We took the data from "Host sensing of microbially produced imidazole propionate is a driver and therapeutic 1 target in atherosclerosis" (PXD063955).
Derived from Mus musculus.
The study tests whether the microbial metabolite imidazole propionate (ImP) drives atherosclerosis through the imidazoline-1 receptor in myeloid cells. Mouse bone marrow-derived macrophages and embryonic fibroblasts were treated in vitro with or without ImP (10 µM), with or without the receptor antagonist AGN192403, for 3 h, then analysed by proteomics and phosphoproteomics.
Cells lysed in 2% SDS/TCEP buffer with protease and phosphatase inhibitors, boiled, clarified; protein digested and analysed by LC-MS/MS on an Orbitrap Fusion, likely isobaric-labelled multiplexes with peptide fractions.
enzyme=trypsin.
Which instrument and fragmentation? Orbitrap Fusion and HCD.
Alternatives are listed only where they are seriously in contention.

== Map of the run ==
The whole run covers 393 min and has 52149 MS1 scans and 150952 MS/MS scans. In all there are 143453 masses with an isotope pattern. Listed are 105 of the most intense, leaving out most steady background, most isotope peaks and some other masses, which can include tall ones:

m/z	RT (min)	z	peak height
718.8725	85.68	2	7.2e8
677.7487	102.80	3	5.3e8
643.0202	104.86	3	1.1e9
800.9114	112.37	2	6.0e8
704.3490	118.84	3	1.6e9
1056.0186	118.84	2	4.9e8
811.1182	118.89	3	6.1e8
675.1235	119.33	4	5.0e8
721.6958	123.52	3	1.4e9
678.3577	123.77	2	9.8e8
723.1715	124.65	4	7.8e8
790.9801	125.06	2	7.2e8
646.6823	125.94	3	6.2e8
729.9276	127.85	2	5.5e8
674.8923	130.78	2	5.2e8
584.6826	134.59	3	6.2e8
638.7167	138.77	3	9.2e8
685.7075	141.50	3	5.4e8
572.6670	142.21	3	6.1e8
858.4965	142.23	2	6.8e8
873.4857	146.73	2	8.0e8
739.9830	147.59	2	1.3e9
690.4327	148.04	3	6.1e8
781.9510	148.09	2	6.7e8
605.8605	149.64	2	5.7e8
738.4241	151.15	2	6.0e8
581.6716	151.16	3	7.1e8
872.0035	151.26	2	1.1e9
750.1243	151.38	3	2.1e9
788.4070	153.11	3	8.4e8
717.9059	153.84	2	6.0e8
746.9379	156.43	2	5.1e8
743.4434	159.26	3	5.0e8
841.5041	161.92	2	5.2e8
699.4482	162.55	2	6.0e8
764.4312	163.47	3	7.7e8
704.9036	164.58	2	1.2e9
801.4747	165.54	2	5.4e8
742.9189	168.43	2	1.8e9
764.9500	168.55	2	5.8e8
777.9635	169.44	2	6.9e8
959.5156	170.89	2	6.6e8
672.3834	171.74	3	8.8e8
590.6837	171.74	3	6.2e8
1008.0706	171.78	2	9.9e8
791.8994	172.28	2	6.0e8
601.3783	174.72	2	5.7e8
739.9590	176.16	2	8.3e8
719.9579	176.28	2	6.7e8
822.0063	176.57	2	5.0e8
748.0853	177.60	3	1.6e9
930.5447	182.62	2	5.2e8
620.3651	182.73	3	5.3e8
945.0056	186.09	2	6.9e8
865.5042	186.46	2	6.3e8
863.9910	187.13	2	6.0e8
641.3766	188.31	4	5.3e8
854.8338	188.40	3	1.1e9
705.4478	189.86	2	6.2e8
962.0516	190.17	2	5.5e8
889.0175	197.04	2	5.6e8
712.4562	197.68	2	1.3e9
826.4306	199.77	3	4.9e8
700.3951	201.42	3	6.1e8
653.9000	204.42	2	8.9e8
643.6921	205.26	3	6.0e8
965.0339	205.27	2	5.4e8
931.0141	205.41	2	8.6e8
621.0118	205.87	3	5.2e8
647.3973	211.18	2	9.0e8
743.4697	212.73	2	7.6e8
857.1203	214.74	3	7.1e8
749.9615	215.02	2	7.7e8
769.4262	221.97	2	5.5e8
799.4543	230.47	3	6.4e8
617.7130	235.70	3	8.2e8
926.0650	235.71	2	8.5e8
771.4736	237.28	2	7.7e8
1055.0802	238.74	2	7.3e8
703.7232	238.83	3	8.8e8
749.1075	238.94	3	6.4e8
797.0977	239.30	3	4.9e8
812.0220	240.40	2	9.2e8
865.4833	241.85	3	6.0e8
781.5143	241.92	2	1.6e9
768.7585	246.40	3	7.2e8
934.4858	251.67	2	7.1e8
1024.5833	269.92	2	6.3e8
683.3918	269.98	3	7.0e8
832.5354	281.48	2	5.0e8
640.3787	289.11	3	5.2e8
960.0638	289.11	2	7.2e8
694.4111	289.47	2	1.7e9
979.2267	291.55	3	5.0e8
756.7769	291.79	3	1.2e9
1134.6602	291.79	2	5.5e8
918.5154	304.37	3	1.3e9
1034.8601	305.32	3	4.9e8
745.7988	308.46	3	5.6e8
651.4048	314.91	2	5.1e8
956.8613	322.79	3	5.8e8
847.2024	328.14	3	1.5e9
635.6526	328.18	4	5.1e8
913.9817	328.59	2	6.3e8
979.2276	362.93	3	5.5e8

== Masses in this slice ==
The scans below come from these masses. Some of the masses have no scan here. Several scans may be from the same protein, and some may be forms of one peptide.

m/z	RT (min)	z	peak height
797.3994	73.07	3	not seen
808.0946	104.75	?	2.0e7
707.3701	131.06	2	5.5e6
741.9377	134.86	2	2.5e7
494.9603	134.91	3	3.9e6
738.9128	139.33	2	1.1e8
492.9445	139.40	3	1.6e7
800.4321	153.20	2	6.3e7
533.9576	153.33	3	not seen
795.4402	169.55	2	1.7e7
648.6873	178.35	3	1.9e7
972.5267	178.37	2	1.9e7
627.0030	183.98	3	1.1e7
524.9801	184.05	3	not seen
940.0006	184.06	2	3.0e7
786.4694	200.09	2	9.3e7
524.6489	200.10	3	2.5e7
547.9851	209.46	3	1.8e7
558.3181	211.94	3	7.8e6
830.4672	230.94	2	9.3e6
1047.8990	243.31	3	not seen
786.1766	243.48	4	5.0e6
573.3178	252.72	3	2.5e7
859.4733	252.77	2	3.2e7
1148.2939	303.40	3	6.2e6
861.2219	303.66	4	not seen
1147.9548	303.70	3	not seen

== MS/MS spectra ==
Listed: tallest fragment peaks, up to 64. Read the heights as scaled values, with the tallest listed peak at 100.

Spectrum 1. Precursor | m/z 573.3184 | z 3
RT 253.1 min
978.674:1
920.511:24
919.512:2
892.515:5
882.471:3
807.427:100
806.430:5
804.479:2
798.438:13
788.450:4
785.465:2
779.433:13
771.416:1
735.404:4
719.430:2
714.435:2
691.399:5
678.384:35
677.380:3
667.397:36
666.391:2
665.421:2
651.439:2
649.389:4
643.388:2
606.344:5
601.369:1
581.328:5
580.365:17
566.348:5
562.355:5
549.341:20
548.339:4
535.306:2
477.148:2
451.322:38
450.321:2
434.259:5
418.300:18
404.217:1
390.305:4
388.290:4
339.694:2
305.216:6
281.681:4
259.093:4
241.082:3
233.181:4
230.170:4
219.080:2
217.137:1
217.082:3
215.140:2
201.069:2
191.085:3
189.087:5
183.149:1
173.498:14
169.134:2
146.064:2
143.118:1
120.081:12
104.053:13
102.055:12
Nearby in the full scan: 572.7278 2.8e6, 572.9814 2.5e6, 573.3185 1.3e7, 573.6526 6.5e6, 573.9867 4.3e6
Candidate peptides: {"(tmtpro)-LMEEIMSEK(tmtpro)": "high, 99%"}
From: Probable ATP-dependent RNA helicase DDX5 (Ddx5, Q61656)
Explained peaks:
451.322	y1
580.365	y2
667.397	y3
798.438	y4
418.300	b1
549.341	b2
678.384	b3
807.427	b4
920.511	b5
562.355	y2-H2O
281.681	y2-H2O(2+)
649.389	y3-H2O
390.305	a1
779.433	a4
892.515	a5
189.087	internal SE-CO
191.085	internal MS-CO
201.069	internal MS-H2O
217.082	internal SE
219.080	internal MS
241.082	internal EE-H2O
259.093	internal EE
102.055	imm. E
104.053	imm. M
305.216	cleaved tag
Looks chimeric with: (tmtpro)-LASDIEAAAVQAVR (3+), giving y6 643.388, b4 691.399, y8 785.465, b5 804.479

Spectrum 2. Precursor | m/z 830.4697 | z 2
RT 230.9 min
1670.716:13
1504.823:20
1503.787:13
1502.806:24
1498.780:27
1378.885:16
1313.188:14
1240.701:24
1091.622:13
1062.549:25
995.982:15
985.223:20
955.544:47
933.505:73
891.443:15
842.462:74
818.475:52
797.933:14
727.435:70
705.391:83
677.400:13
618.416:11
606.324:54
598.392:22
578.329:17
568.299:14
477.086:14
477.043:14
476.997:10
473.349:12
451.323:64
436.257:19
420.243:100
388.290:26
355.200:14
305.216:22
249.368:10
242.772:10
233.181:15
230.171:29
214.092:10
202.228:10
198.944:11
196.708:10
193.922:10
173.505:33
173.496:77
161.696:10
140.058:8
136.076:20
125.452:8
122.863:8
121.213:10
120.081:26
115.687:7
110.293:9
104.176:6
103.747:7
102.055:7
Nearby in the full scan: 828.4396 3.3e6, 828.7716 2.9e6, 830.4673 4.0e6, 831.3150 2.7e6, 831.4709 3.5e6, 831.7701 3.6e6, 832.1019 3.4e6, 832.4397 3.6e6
Candidate peptides: {"(tmtpro)-DWVLN(deam)EFK(tmtpro)": "high, 99%"}
From: Probable ATP-dependent RNA helicase DDX5 (Ddx5, Q61656)
Explained peaks:
451.323	y1
598.392	y2
727.435	y3
842.462	y4
955.544	y5
1240.701	y7
420.243	b1
606.324	b2
705.391	b3
818.475	b4
933.505	b5
1062.549	b6
578.329	a2
677.400	a3
102.055	imm. E
120.081	imm. F
305.216	cleaved tag

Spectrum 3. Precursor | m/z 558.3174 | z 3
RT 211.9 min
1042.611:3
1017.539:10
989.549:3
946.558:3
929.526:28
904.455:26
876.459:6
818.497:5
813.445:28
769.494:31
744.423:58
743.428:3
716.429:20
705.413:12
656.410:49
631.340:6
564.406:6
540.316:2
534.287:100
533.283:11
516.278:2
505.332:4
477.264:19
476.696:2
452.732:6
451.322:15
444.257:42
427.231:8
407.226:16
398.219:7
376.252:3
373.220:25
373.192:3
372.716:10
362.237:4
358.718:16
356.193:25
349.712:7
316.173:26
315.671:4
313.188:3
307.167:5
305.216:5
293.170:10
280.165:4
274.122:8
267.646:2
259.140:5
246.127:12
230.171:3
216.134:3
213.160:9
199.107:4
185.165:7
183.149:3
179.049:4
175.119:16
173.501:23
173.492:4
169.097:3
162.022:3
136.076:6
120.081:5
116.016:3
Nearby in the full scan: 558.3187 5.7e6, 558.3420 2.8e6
Candidate peptides: {"(tmtpro)-GDGPIC(cam)LVLAPTR": "high, 99%"}
From: Probable ATP-dependent RNA helicase DDX5 (Ddx5, Q61656) (or a close relative)
Explained peaks:
175.119	y1
373.220	y3
444.257	y4
656.410	y6
769.494	y7
929.526	y8
1042.611	y9
362.237	b1
477.264	b2
534.287	b3
631.340	b4
744.423	b5
904.455	b6
1017.539	b7
259.140	y2-NH3
356.193	y3-NH3
427.231	y4-NH3
540.316	y5-NH3
516.278	b3-H2O
716.429	a5
876.459	a6
989.549	a7
169.097	internal AP
185.165	internal LV-CO
199.107	internal PT
213.160	internal LV
246.127	internal IC(cam)-CO
274.122	internal IC(cam)
373.192	internal C(cam)LV
305.216	cleaved tag

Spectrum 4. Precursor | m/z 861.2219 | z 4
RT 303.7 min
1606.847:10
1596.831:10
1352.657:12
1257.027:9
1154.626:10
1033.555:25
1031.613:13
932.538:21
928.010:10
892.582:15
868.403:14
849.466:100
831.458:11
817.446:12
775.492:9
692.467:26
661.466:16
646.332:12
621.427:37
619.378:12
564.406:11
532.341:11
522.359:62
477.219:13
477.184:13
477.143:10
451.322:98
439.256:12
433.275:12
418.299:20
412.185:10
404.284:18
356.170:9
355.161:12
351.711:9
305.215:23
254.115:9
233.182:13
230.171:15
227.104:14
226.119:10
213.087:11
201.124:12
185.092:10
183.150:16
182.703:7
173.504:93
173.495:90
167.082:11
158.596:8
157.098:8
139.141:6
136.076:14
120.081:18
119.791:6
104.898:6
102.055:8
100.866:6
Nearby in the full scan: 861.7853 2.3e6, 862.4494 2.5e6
Candidate peptides: {"(tmtpro)-QVSTEPSSTSSSSSDPILDLNISLAVAK(tmtpro)": "fairly high, 90%"}
From: Na(+)/H(+) exchange regulatory cofactor NHE-RF1 (Nherf1, P70441)
Explained peaks:
451.322	y1
522.359	y2
621.427	y3
692.467	y4
892.582	y6
433.275	b1
532.341	b2
619.378	b3
849.466	b5
1033.555	b7
831.458	b5-H2O
439.256	internal DPIL
102.055	imm. E
305.215	cleaved tag

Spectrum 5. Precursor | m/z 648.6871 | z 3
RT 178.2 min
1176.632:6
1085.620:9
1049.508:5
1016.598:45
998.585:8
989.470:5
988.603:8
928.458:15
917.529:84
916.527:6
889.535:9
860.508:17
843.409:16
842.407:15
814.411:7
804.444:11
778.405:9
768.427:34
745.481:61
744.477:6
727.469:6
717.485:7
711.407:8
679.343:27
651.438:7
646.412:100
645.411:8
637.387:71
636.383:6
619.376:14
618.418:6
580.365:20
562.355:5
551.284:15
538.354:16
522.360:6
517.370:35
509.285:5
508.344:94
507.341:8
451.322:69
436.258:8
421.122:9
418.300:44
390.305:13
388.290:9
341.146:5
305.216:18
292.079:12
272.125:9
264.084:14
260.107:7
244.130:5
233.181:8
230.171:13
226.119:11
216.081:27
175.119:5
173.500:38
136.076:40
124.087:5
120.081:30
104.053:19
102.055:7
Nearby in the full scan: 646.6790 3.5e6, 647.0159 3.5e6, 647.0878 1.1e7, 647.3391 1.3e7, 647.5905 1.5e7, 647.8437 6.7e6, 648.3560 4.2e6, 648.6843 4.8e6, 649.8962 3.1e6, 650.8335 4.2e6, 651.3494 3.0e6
Candidate peptides: {"(tmtpro)-IVEVN(deam)GVC(cam)MEGK(tmtpro)": "high, 99%"}
From: Na(+)/H(+) exchange regulatory cofactor NHE-RF1 (Nherf1, P70441)
Explained peaks:
451.322	y1
508.344	y2
637.387	y3
768.427	y4
928.458	y5
418.300	b1
517.370	b2
646.412	b3
745.481	b4
860.508	b5
917.529	b6
1016.598	b7
1176.632	b8
619.376	y3-H2O
727.469	b4-H2O
998.585	b7-H2O
390.305	a1
618.418	a3
717.485	a4
889.535	a6
988.603	a7
260.107	internal VC(cam)
264.084	internal C(cam)M-CO
272.125	internal VN(deam)G
292.079	internal C(cam)M
421.122	internal C(cam)ME
102.055	imm. E
104.053	imm. M
305.216	cleaved tag

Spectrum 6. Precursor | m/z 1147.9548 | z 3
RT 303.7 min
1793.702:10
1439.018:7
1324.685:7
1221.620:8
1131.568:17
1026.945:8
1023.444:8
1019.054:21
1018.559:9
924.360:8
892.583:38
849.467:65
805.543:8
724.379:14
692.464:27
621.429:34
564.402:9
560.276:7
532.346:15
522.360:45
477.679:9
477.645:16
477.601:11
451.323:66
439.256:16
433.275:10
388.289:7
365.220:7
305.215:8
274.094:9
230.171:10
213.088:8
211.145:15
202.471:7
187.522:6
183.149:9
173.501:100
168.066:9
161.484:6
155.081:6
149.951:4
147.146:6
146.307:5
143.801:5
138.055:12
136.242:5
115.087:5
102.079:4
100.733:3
Same neutral mass as scan 4, in a different charge state and at about the same time. Recurring here: scan 4's b1, b2, b5, y1, y2, y3, y4 and y6.
Candidate peptides: {"(tmtpro)-QVSTEPSSTSSSSSDPILDLNISLAVAK(tmtpro)": "fairly high, 90%"}
From: Na(+)/H(+) exchange regulatory cofactor NHE-RF1 (Nherf1, P70441)
Explained peaks:
451.323	y1
522.360	y2
621.429	y3
692.464	y4
805.543	y5
892.583	y6
433.275	b1
532.346	b2
849.467	b5
183.149	internal PI-CO
211.145	internal PI
213.088	internal DP
439.256	internal DPIL
305.215	cleaved tag

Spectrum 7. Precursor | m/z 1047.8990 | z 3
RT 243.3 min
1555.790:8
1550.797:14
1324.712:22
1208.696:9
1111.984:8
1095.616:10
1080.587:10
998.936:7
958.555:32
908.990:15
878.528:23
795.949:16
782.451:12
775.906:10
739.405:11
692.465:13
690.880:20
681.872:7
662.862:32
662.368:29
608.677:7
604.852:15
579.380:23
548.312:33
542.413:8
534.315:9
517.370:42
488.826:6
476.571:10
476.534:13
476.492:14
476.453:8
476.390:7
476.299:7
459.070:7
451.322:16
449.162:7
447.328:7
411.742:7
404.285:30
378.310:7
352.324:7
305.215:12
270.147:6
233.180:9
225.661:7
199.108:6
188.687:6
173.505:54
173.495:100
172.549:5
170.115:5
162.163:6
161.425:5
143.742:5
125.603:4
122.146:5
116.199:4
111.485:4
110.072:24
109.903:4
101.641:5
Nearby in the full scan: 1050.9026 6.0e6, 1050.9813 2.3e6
Candidate peptides: {"(tmtpro)-VIPSQEHLDGPLPEPFSN(deam)GEIQK(tmtpro) via the M+1 peak": "fairly high, 90%"}
From: Na(+)/H(+) exchange regulatory cofactor NHE-RF1 (Nherf1, P70441)
Explained peaks:
451.322	y1
579.380	y2
692.465	y3
878.528	y5
1080.587	y7
1324.712	y9
662.862	y9(2+)
1550.797	y11
775.906	y11(2+)
404.285	b1
517.370	b2
958.555	b6
1095.616	b7
548.312	b7(2+)
1208.696	b8
604.852	b8(2+)
662.368	b9(2+)
690.880	b10(2+)
739.405	b11(2+)
795.949	b12(2+)
908.990	b14(2+)
681.872	b10-H2O(2+)
110.072	imm. H
305.215	cleaved tag

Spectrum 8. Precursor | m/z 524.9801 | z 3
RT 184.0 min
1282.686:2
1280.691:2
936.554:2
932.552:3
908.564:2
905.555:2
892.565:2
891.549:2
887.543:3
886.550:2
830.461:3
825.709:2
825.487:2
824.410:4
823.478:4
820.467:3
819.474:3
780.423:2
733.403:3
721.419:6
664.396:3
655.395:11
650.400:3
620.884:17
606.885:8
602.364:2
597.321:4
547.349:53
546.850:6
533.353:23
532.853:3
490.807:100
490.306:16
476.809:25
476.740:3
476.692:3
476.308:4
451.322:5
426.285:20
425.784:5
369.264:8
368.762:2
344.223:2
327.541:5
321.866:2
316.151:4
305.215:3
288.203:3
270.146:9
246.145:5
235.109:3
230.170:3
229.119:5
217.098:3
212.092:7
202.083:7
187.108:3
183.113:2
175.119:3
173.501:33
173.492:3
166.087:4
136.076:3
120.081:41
Candidate peptides: {"(tmtpro)-K(tmtpro)NELFSNL": "high, 99%"}
From: Na(+)/H(+) exchange regulatory cofactor NHE-RF1 (Nherf1, P70441)
Explained peaks:
246.145	y2
369.264	b1(2+)
426.285	b2(2+)
490.807	b3(2+)
547.349	b4(2+)
620.884	b5(2+)
664.396	b6(2+)
721.419	b7(2+)
229.119	y2-NH3
316.151	y3-NH3
655.395	b6-H2O(2+)
202.083	internal SN
217.098	internal FS-H2O
235.109	internal FS
120.081	imm. F
305.215	cleaved tag

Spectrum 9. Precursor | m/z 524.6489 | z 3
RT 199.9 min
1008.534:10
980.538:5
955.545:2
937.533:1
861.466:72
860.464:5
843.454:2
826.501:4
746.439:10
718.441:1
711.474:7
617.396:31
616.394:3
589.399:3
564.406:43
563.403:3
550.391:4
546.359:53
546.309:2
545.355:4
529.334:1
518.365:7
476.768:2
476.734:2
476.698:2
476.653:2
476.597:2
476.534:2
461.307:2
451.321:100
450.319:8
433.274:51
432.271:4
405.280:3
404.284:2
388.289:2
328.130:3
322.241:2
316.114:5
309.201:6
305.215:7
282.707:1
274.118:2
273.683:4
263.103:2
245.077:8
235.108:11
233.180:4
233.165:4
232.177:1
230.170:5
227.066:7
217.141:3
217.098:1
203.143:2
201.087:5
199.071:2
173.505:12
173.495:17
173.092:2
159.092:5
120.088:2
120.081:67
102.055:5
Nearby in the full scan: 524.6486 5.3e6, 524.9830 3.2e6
Candidate peptides: {"(tmtpro)-QLAEDFLK(tmtpro)": "high, 99%"}
From: Probable ATP-dependent RNA helicase DDX5 (Ddx5, Q61656)
Explained peaks:
451.321	y1
564.406	y2
282.707	y2(2+)
711.474	y3
826.501	y4
955.545	y5
433.274	b1
546.359	b2
617.396	b3
746.439	b4
861.466	b5
1008.534	b6
937.533	y5-H2O
529.334	b2-NH3
843.454	b5-H2O
405.280	a1
518.365	a2
589.399	a3
718.441	a4
980.538	a6
173.092	internal AE-CO
201.087	internal AE
227.066	internal ED-H2O
235.108	internal DF-CO
245.077	internal ED
263.103	internal DF
316.114	internal AED
102.055	imm. E
120.081	imm. F
305.215	cleaved tag

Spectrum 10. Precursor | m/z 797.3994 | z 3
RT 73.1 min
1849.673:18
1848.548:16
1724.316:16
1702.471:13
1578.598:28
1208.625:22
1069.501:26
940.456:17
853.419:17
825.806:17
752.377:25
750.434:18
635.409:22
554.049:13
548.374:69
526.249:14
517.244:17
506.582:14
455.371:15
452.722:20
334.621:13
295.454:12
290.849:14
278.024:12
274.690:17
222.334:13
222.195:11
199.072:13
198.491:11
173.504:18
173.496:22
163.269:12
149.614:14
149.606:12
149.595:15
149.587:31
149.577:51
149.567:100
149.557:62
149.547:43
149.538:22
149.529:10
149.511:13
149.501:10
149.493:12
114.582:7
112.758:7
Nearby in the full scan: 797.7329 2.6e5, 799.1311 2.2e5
Candidate peptides: {"(tmtpro)-SASSDTSEELNSQDSPK(tmtpro)": "fairly high, 90%"}
From: Na(+)/H(+) exchange regulatory cofactor NHE-RF1 (Nherf1, P70441)
Explained peaks:
548.374	y2
274.690	y2(2+)
635.409	y3
750.434	y4
752.377	b5
853.419	b6
940.456	b7
1069.501	b8

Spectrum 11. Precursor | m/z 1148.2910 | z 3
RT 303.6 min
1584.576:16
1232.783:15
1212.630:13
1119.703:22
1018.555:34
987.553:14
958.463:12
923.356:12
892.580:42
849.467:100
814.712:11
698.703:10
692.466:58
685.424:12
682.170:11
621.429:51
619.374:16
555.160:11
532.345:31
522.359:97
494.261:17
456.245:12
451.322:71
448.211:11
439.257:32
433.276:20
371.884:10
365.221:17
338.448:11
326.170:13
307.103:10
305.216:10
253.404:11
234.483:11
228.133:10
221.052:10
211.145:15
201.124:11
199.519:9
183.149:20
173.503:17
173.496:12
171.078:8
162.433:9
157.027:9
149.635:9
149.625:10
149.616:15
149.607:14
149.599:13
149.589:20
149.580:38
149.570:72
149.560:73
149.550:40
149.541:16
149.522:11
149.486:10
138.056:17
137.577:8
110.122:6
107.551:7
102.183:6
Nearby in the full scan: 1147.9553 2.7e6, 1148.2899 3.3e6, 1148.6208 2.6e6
Candidate peptides: {"(tmtpro)-QVSTEPSSTSSSSSDPILDLNISLAVAK(tmtpro) via the M+1 peak": "fairly high, 90%"}
From: Na(+)/H(+) exchange regulatory cofactor NHE-RF1 (Nherf1, P70441)
Explained peaks:
451.322	y1
522.359	y2
621.429	y3
692.466	y4
892.580	y6
1119.703	y8
1232.783	y9
433.276	b1
532.345	b2
619.374	b3
849.467	b5
326.170	internal DPI
439.257	internal DPIL
456.245	internal LDLN
305.216	cleaved tag

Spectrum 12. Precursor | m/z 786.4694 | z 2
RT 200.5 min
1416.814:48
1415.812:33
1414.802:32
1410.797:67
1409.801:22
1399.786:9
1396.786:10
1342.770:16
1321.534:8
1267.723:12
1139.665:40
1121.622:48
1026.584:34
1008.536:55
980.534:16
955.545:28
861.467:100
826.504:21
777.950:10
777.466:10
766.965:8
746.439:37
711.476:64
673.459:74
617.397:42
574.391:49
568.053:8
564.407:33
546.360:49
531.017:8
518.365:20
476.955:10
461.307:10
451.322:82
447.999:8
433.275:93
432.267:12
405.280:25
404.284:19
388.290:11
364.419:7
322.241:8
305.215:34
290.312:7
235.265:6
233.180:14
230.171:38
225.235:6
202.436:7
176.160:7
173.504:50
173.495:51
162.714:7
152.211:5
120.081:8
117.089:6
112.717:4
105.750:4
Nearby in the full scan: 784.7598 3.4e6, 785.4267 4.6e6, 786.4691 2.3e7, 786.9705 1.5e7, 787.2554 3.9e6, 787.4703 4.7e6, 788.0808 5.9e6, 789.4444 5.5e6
The same neutral mass as scan 9, at another charge. The peaks in common include scan 9's b4, b5, b6, y1, y2, y3, y4 and y5.
Candidate peptides: {"(tmtpro)-QLAEDFLK(tmtpro)": "high, 99%"}
From: Probable ATP-dependent RNA helicase DDX5 (Ddx5, Q61656)
Explained peaks:
451.322	y1
564.407	y2
711.476	y3
826.504	y4
955.545	y5
1026.584	y6
1139.665	y7
433.275	b1
546.360	b2
617.397	b3
746.439	b4
861.467	b5
1008.536	b6
1121.622	b7
405.280	a1
518.365	a2
777.466	precursor-H2O(2+)
120.081	imm. F
305.215	cleaved tag

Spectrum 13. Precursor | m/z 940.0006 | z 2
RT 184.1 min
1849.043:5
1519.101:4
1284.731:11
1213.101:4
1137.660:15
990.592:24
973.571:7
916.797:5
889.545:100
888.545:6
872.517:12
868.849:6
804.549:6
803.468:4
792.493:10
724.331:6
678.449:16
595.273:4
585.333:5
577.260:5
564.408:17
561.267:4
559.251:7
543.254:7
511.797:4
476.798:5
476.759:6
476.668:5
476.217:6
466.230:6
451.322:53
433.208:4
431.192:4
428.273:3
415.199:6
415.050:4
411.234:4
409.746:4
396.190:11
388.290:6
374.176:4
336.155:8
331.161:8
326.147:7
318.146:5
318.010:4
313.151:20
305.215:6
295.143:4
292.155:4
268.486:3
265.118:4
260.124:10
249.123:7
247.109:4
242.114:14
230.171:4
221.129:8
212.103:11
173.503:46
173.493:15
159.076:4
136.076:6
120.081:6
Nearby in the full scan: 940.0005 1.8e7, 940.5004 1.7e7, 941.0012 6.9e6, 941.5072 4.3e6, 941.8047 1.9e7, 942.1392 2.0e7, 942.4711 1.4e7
Candidate peptides: {"TGTAYTFFTPNNIK(tmtpro)": "high, 99%"}
From: Probable ATP-dependent RNA helicase DDX5 (Ddx5, Q61656)
Explained peaks:
451.322	y1
564.408	y2
678.449	y3
792.493	y4
889.545	y5
990.592	y6
1137.660	y7
1284.731	y8
159.076	b2
260.124	b3
331.161	b4
595.273	b6
872.517	y5-NH3
973.571	y6-NH3
242.114	b3-H2O
313.151	b4-H2O
476.217	b5-H2O
577.260	b6-H2O
724.331	b7-H2O
212.103	internal PN
221.129	internal TF-CO
247.109	internal YT-H2O
249.123	internal TF
265.118	internal YT
295.143	internal FF
318.146	internal TAY-H2O
326.147	internal PNN
336.155	internal TAY
396.190	internal TFF
120.081	imm. F
136.076	imm. Y
305.215	cleaved tag

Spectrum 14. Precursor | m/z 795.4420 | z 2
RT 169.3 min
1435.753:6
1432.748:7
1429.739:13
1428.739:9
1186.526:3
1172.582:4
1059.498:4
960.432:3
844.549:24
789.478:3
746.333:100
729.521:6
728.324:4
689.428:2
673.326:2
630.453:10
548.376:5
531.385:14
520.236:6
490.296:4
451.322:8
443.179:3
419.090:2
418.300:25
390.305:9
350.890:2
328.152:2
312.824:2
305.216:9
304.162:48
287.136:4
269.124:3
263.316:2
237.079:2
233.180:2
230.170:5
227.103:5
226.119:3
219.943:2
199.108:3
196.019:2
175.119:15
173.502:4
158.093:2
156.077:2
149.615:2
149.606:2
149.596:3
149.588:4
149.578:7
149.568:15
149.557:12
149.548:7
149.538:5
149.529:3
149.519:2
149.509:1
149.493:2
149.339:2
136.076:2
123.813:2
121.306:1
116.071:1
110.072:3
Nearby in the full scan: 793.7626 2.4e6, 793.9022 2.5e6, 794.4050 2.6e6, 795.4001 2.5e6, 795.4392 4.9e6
Candidate peptides: {"(tmtpro)-LLVVDPETDER": "high, 99%"}
From: Na(+)/H(+) exchange regulatory cofactor NHE-RF1 (Nherf1, P70441)
Explained peaks:
175.119	y1
304.162	y2
520.236	y4
746.333	y6
960.432	y8
1059.498	y9
1172.582	y10
418.300	b1
531.385	b2
630.453	b3
729.521	b4
844.549	b5
158.093	y1-NH3
287.136	y2-NH3
728.324	y6-H2O
390.305	a1
199.108	internal PE-CO
227.103	internal PE
328.152	internal PET
443.179	internal DPET
305.216	cleaved tag

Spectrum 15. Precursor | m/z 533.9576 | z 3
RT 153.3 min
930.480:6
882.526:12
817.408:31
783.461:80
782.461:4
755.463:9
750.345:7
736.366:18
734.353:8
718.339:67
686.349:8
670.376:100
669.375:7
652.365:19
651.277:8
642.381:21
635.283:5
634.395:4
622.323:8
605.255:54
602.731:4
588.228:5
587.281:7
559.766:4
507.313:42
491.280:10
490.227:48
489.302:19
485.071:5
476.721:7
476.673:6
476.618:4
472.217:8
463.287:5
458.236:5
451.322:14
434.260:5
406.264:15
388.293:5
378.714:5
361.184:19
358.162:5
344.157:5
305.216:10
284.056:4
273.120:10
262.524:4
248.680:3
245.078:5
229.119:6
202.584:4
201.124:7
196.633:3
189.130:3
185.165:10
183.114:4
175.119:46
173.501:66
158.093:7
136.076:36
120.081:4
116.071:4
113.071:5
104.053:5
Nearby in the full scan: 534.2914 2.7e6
Candidate peptides: {"(tmtpro)-TTYLVLDEADR": "high, 99%"}
From: Probable ATP-dependent RNA helicase DDX5 (Ddx5, Q61656)
Explained peaks:
175.119	y1
361.184	y3
490.227	y4
605.255	y5
718.339	y6
817.408	y7
406.264	b1
507.313	b2
670.376	b3
783.461	b4
882.526	b5
158.093	y1-NH3
273.120	y2-NH3
344.157	y3-NH3
472.217	y4-H2O
588.228	y5-NH3
489.302	b2-H2O
652.365	b3-H2O
642.381	a3
755.463	a4
201.124	internal LD-CO
229.119	internal LD
245.078	internal DE
358.162	internal LDE
136.076	imm. Y
305.216	cleaved tag

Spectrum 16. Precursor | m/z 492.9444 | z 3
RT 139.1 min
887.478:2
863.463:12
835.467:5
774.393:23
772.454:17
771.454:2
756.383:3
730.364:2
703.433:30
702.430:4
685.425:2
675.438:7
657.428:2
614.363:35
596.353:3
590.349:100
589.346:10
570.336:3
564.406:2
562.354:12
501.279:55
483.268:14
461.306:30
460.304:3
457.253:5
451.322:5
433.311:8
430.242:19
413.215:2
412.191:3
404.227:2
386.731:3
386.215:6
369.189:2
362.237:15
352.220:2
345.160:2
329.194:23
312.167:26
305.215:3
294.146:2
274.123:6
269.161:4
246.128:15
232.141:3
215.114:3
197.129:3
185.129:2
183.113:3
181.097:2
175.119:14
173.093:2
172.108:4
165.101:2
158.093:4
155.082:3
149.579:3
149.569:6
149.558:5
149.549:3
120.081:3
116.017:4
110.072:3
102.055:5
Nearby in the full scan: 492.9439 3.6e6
Candidate peptides: {"(tmtpro)-GVEIC(cam)IATPGR": "high, 99%"}
From: Probable ATP-dependent RNA helicase DDX5 (Ddx5, Q61656) (or a close relative)
Explained peaks:
175.119	y1
232.141	y2
329.194	y3
165.101	y3(2+)
430.242	y4
501.279	y5
614.363	y6
774.393	y7
887.478	y8
362.237	b1
461.306	b2
590.349	b3
703.433	b4
863.463	b5
158.093	y1-NH3
215.114	y2-NH3
312.167	y3-NH3
413.215	y4-NH3
483.268	y5-H2O
596.353	y6-H2O
756.383	y7-H2O
685.425	b4-H2O
433.311	a2
562.354	a3
675.438	a4
835.467	a5
155.082	internal PG
173.093	internal AT
185.129	internal IA
246.128	internal IC(cam)-CO
274.123	internal IC(cam)
345.160	internal C(cam)IA
102.055	imm. E
305.215	cleaved tag

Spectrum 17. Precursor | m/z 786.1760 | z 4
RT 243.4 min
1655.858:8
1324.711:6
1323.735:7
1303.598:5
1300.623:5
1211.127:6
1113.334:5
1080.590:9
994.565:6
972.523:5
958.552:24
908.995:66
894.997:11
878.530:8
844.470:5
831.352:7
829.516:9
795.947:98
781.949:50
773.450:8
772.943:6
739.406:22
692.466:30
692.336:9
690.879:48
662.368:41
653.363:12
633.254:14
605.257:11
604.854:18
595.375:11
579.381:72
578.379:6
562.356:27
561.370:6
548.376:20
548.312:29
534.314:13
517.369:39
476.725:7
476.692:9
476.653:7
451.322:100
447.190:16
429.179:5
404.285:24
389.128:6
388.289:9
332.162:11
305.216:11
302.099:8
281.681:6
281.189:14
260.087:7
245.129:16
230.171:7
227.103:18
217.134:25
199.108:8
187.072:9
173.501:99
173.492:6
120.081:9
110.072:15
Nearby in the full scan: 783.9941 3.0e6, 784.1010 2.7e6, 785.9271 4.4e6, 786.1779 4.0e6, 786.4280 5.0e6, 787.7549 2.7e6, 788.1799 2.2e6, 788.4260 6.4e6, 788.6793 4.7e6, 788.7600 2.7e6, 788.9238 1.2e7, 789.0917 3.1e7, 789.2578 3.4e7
Candidate peptides: {"(tmtpro)-VIPSQEHLDGPLPEPFSN(deam)GEIQK(tmtpro) via the M+1 peak": "fairly high, 90%"}
From: Na(+)/H(+) exchange regulatory cofactor NHE-RF1 (Nherf1, P70441)
Explained peaks:
451.322	y1
579.381	y2
692.466	y3
878.530	y5
1080.590	y7
1324.711	y9
404.285	b1
517.369	b2
829.516	b5
958.552	b6
548.312	b7(2+)
604.854	b8(2+)
1323.735	b9
662.368	b9(2+)
690.879	b10(2+)
739.406	b11(2+)
795.947	b12(2+)
844.470	b13(2+)
908.995	b14(2+)
561.370	y2-H2O
562.356	y2-NH3
281.681	y2-NH3(2+)
653.363	b9-H2O(2+)
187.072	internal GE
199.108	internal PE-CO
217.134	internal PF-CO
227.103	internal PE
245.129	internal PF
260.087	internal SN(deam)G
302.099	internal N(deam)GE
332.162	internal PFS
447.190	internal PFSN(deam)
633.254	internal PFSN(deam)GE
692.336	internal PSQEHL
110.072	imm. H
120.081	imm. F
305.216	cleaved tag

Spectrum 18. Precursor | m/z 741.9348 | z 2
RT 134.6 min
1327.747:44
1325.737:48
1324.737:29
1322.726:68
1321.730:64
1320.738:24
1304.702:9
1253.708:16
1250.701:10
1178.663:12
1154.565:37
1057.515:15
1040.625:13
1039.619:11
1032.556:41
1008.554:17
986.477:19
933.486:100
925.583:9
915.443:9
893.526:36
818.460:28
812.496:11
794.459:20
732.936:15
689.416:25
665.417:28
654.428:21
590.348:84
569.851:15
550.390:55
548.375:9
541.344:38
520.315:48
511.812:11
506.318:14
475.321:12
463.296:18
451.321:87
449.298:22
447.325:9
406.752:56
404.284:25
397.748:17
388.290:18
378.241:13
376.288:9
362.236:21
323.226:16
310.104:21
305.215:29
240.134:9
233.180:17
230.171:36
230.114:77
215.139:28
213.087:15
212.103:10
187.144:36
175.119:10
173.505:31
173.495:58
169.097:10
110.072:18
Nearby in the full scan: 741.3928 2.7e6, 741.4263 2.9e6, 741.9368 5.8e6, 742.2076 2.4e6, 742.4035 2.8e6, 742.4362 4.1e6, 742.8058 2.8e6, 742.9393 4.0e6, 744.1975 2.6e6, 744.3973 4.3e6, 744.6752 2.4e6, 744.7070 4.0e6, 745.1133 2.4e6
Candidate peptides: {"(tmtpro)-GLDVEDVK(tmtpro)": "high, 99%"}
From: Probable ATP-dependent RNA helicase DDX5 (Ddx5, Q61656) (or a close relative)
Explained peaks:
451.321	y1
550.390	y2
665.417	y3
794.459	y4
893.526	y5
1008.554	y6
362.236	b1
475.321	b2
590.348	b3
689.416	b4
818.460	b5
933.486	b6
1032.556	b7
447.325	a2
732.936	precursor-H2O(2+)
305.215	cleaved tag

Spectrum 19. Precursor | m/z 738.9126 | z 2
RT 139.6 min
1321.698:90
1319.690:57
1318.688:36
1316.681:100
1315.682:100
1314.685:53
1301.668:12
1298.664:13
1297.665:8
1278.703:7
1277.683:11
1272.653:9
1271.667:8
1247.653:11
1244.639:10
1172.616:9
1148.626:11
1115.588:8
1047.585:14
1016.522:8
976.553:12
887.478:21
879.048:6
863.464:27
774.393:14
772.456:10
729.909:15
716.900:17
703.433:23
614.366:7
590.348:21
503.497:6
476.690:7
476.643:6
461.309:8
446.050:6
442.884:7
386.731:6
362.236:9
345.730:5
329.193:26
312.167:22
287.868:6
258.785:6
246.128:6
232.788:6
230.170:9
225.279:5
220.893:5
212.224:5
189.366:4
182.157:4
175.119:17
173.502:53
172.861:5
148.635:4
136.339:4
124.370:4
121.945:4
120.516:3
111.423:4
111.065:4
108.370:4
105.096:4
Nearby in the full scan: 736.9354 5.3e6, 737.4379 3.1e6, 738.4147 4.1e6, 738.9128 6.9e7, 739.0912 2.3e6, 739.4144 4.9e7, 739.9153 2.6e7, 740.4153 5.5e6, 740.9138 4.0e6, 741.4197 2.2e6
The same neutral mass as scan 16, at another charge and at about the same time. Shared peaks include that scan's b3, b4, b5, y1, y3, y6, y7 and y8.
Candidate peptides: {"(tmtpro)-GVEIC(cam)IATPGR": "high, 99%"}
From: Probable ATP-dependent RNA helicase DDX5 (Ddx5, Q61656) (or a close relative)
Explained peaks:
175.119	y1
329.193	y3
614.366	y6
774.393	y7
887.478	y8
1016.522	y9
1115.588	y10
362.236	b1
461.309	b2
590.348	b3
703.433	b4
863.464	b5
976.553	b6
1047.585	b7
1148.626	b8
312.167	y3-NH3
729.909	precursor-H2O(2+)

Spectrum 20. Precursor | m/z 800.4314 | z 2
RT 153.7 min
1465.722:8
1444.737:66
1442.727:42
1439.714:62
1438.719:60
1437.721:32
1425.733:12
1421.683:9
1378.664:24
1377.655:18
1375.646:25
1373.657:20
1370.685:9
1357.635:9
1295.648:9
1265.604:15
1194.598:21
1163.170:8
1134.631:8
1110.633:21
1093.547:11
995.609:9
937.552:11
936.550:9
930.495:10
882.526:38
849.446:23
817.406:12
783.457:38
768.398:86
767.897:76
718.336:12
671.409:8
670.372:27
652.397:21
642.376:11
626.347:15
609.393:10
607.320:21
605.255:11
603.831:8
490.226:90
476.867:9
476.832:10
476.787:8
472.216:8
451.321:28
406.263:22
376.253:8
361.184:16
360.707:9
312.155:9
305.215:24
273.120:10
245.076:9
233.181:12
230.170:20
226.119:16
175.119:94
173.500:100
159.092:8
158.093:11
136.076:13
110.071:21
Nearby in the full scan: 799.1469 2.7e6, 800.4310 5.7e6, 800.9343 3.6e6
Same neutral mass as scan 15, at another charge and at about the same time. Recurring here: that scan's b4, b5, y1, y3, y4, y5, y6 and y7.
Candidate peptides: {"(tmtpro)-TTYLVLDEADR": "high, 99%"}
From: Probable ATP-dependent RNA helicase DDX5 (Ddx5, Q61656)
Explained peaks:
175.119	y1
361.184	y3
490.226	y4
605.255	y5
718.336	y6
817.406	y7
930.495	y8
1093.547	y9
1194.598	y10
406.263	b1
670.372	b3
783.457	b4
882.526	b5
995.609	b6
1110.633	b7
1425.733	b10
158.093	y1-NH3
273.120	y2-NH3
472.216	y4-H2O
642.376	a3
136.076	imm. Y
305.215	cleaved tag

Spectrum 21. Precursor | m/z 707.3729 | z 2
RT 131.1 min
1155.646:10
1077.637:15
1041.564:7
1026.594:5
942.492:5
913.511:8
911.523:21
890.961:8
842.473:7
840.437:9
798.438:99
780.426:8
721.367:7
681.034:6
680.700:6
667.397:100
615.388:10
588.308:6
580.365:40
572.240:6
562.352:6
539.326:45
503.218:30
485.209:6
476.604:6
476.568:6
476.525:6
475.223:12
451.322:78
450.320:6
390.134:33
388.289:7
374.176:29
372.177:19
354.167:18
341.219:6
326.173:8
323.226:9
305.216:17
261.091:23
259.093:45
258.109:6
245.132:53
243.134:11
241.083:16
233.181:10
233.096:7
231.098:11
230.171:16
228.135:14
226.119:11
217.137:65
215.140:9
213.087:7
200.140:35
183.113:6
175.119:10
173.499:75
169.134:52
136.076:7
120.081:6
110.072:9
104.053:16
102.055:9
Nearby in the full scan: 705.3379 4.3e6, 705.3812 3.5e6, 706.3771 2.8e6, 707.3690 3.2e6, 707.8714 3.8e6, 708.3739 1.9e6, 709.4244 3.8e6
Relative to scan 1, the neutral mass is about 304.20 Da lighter. Recurring here: that scan's y1, y2, y3 and y4. Shifted by that mass: scan 1's b2 to 245.132, b3 to 374.176, b4 to 503.218.
Candidate peptides: {"LMEEIMSEK(tmtpro)": "high, 99%"}
From: Probable ATP-dependent RNA helicase DDX5 (Ddx5, Q61656)
Explained peaks:
451.322	y1
580.365	y2
667.397	y3
798.438	y4
911.523	y5
245.132	b2
374.176	b3
503.218	b4
562.352	y2-H2O
780.426	y4-H2O
485.209	b4-H2O
217.137	a2
475.223	a4
215.140	internal EI-CO
231.098	internal EE-CO
233.096	internal ME-CO
241.083	internal EE-H2O
243.134	internal EI
259.093	internal EE
261.091	internal ME
354.167	internal EEI-H2O
372.177	internal EEI
390.134	internal MEE
102.055	imm. E
104.053	imm. M
305.216	cleaved tag

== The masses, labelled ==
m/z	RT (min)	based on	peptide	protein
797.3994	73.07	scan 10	(tmtpro)-SASSDTSEELNSQDSPK(tmtpro)	Nherf1
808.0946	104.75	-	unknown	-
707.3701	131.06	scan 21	LMEEIMSEK(tmtpro)	Ddx5
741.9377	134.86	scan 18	(tmtpro)-GLDVEDVK(tmtpro)	Ddx5 (or a close relative)
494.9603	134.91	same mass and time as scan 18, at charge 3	(tmtpro)-GLDVEDVK(tmtpro)	Ddx5 (or a close relative)
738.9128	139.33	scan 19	(tmtpro)-GVEIC(cam)IATPGR	Ddx5 (or a close relative)
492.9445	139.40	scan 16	(tmtpro)-GVEIC(cam)IATPGR	Ddx5 (or a close relative)
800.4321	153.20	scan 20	(tmtpro)-TTYLVLDEADR	Ddx5
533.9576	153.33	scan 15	(tmtpro)-TTYLVLDEADR	Ddx5
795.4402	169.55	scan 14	(tmtpro)-LLVVDPETDER	Nherf1
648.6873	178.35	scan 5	(tmtpro)-IVEVN(deam)GVC(cam)MEGK(tmtpro)	Nherf1
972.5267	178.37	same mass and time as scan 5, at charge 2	(tmtpro)-IVEVN(deam)GVC(cam)MEGK(tmtpro)	Nherf1
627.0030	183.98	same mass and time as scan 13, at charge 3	TGTAYTFFTPNNIK(tmtpro)	Ddx5
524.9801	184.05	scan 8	(tmtpro)-K(tmtpro)NELFSNL	Nherf1
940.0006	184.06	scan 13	TGTAYTFFTPNNIK(tmtpro)	Ddx5
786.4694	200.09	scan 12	(tmtpro)-QLAEDFLK(tmtpro)	Ddx5
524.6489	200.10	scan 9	(tmtpro)-QLAEDFLK(tmtpro)	Ddx5
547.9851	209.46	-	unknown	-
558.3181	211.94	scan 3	(tmtpro)-GDGPIC(cam)LVLAPTR	Ddx5 (or a close relative)
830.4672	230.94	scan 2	(tmtpro)-DWVLN(deam)EFK(tmtpro)	Ddx5
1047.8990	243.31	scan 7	(tmtpro)-VIPSQEHLDGPLPEPFSN(deam)GEIQK(tmtpro) via the M+1 peak	Nherf1
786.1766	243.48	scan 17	(tmtpro)-VIPSQEHLDGPLPEPFSN(deam)GEIQK(tmtpro) via the M+1 peak	Nherf1
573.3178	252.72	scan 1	(tmtpro)-LMEEIMSEK(tmtpro)	Ddx5
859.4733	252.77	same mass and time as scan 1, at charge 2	(tmtpro)-LMEEIMSEK(tmtpro)	Ddx5
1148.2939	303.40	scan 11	(tmtpro)-QVSTEPSSTSSSSSDPILDLNISLAVAK(tmtpro) via the M+1 peak	Nherf1
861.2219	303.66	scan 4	(tmtpro)-QVSTEPSSTSSSSSDPILDLNISLAVAK(tmtpro)	Nherf1
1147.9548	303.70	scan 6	(tmtpro)-QVSTEPSSTSSSSSDPILDLNISLAVAK(tmtpro)	Nherf1

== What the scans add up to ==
- Scans 1, 2, 3, 9, 12, 13, 15, 16, 18, 19, 20 and 21: 8 peptides of Probable ATP-dependent RNA helicase DDX5 (Ddx5, Q61656). These scans cover residues 165-177, 217-227, 242-252, 288-295, 332-340, 381-388, 404-411 and 438-451 of its 614 residues. 3 of the peptides could also come from a close relative.
- Scans 4, 5, 6, 7, 8, 10, 11, 14 and 17: 6 peptides of Na(+)/H(+) exchange regulatory cofactor NHE-RF1 (Nherf1, P70441). These scans cover residues 88-98, 194-205, 239-261, 283-299, 301-328 and 348-355 of its 355 residues.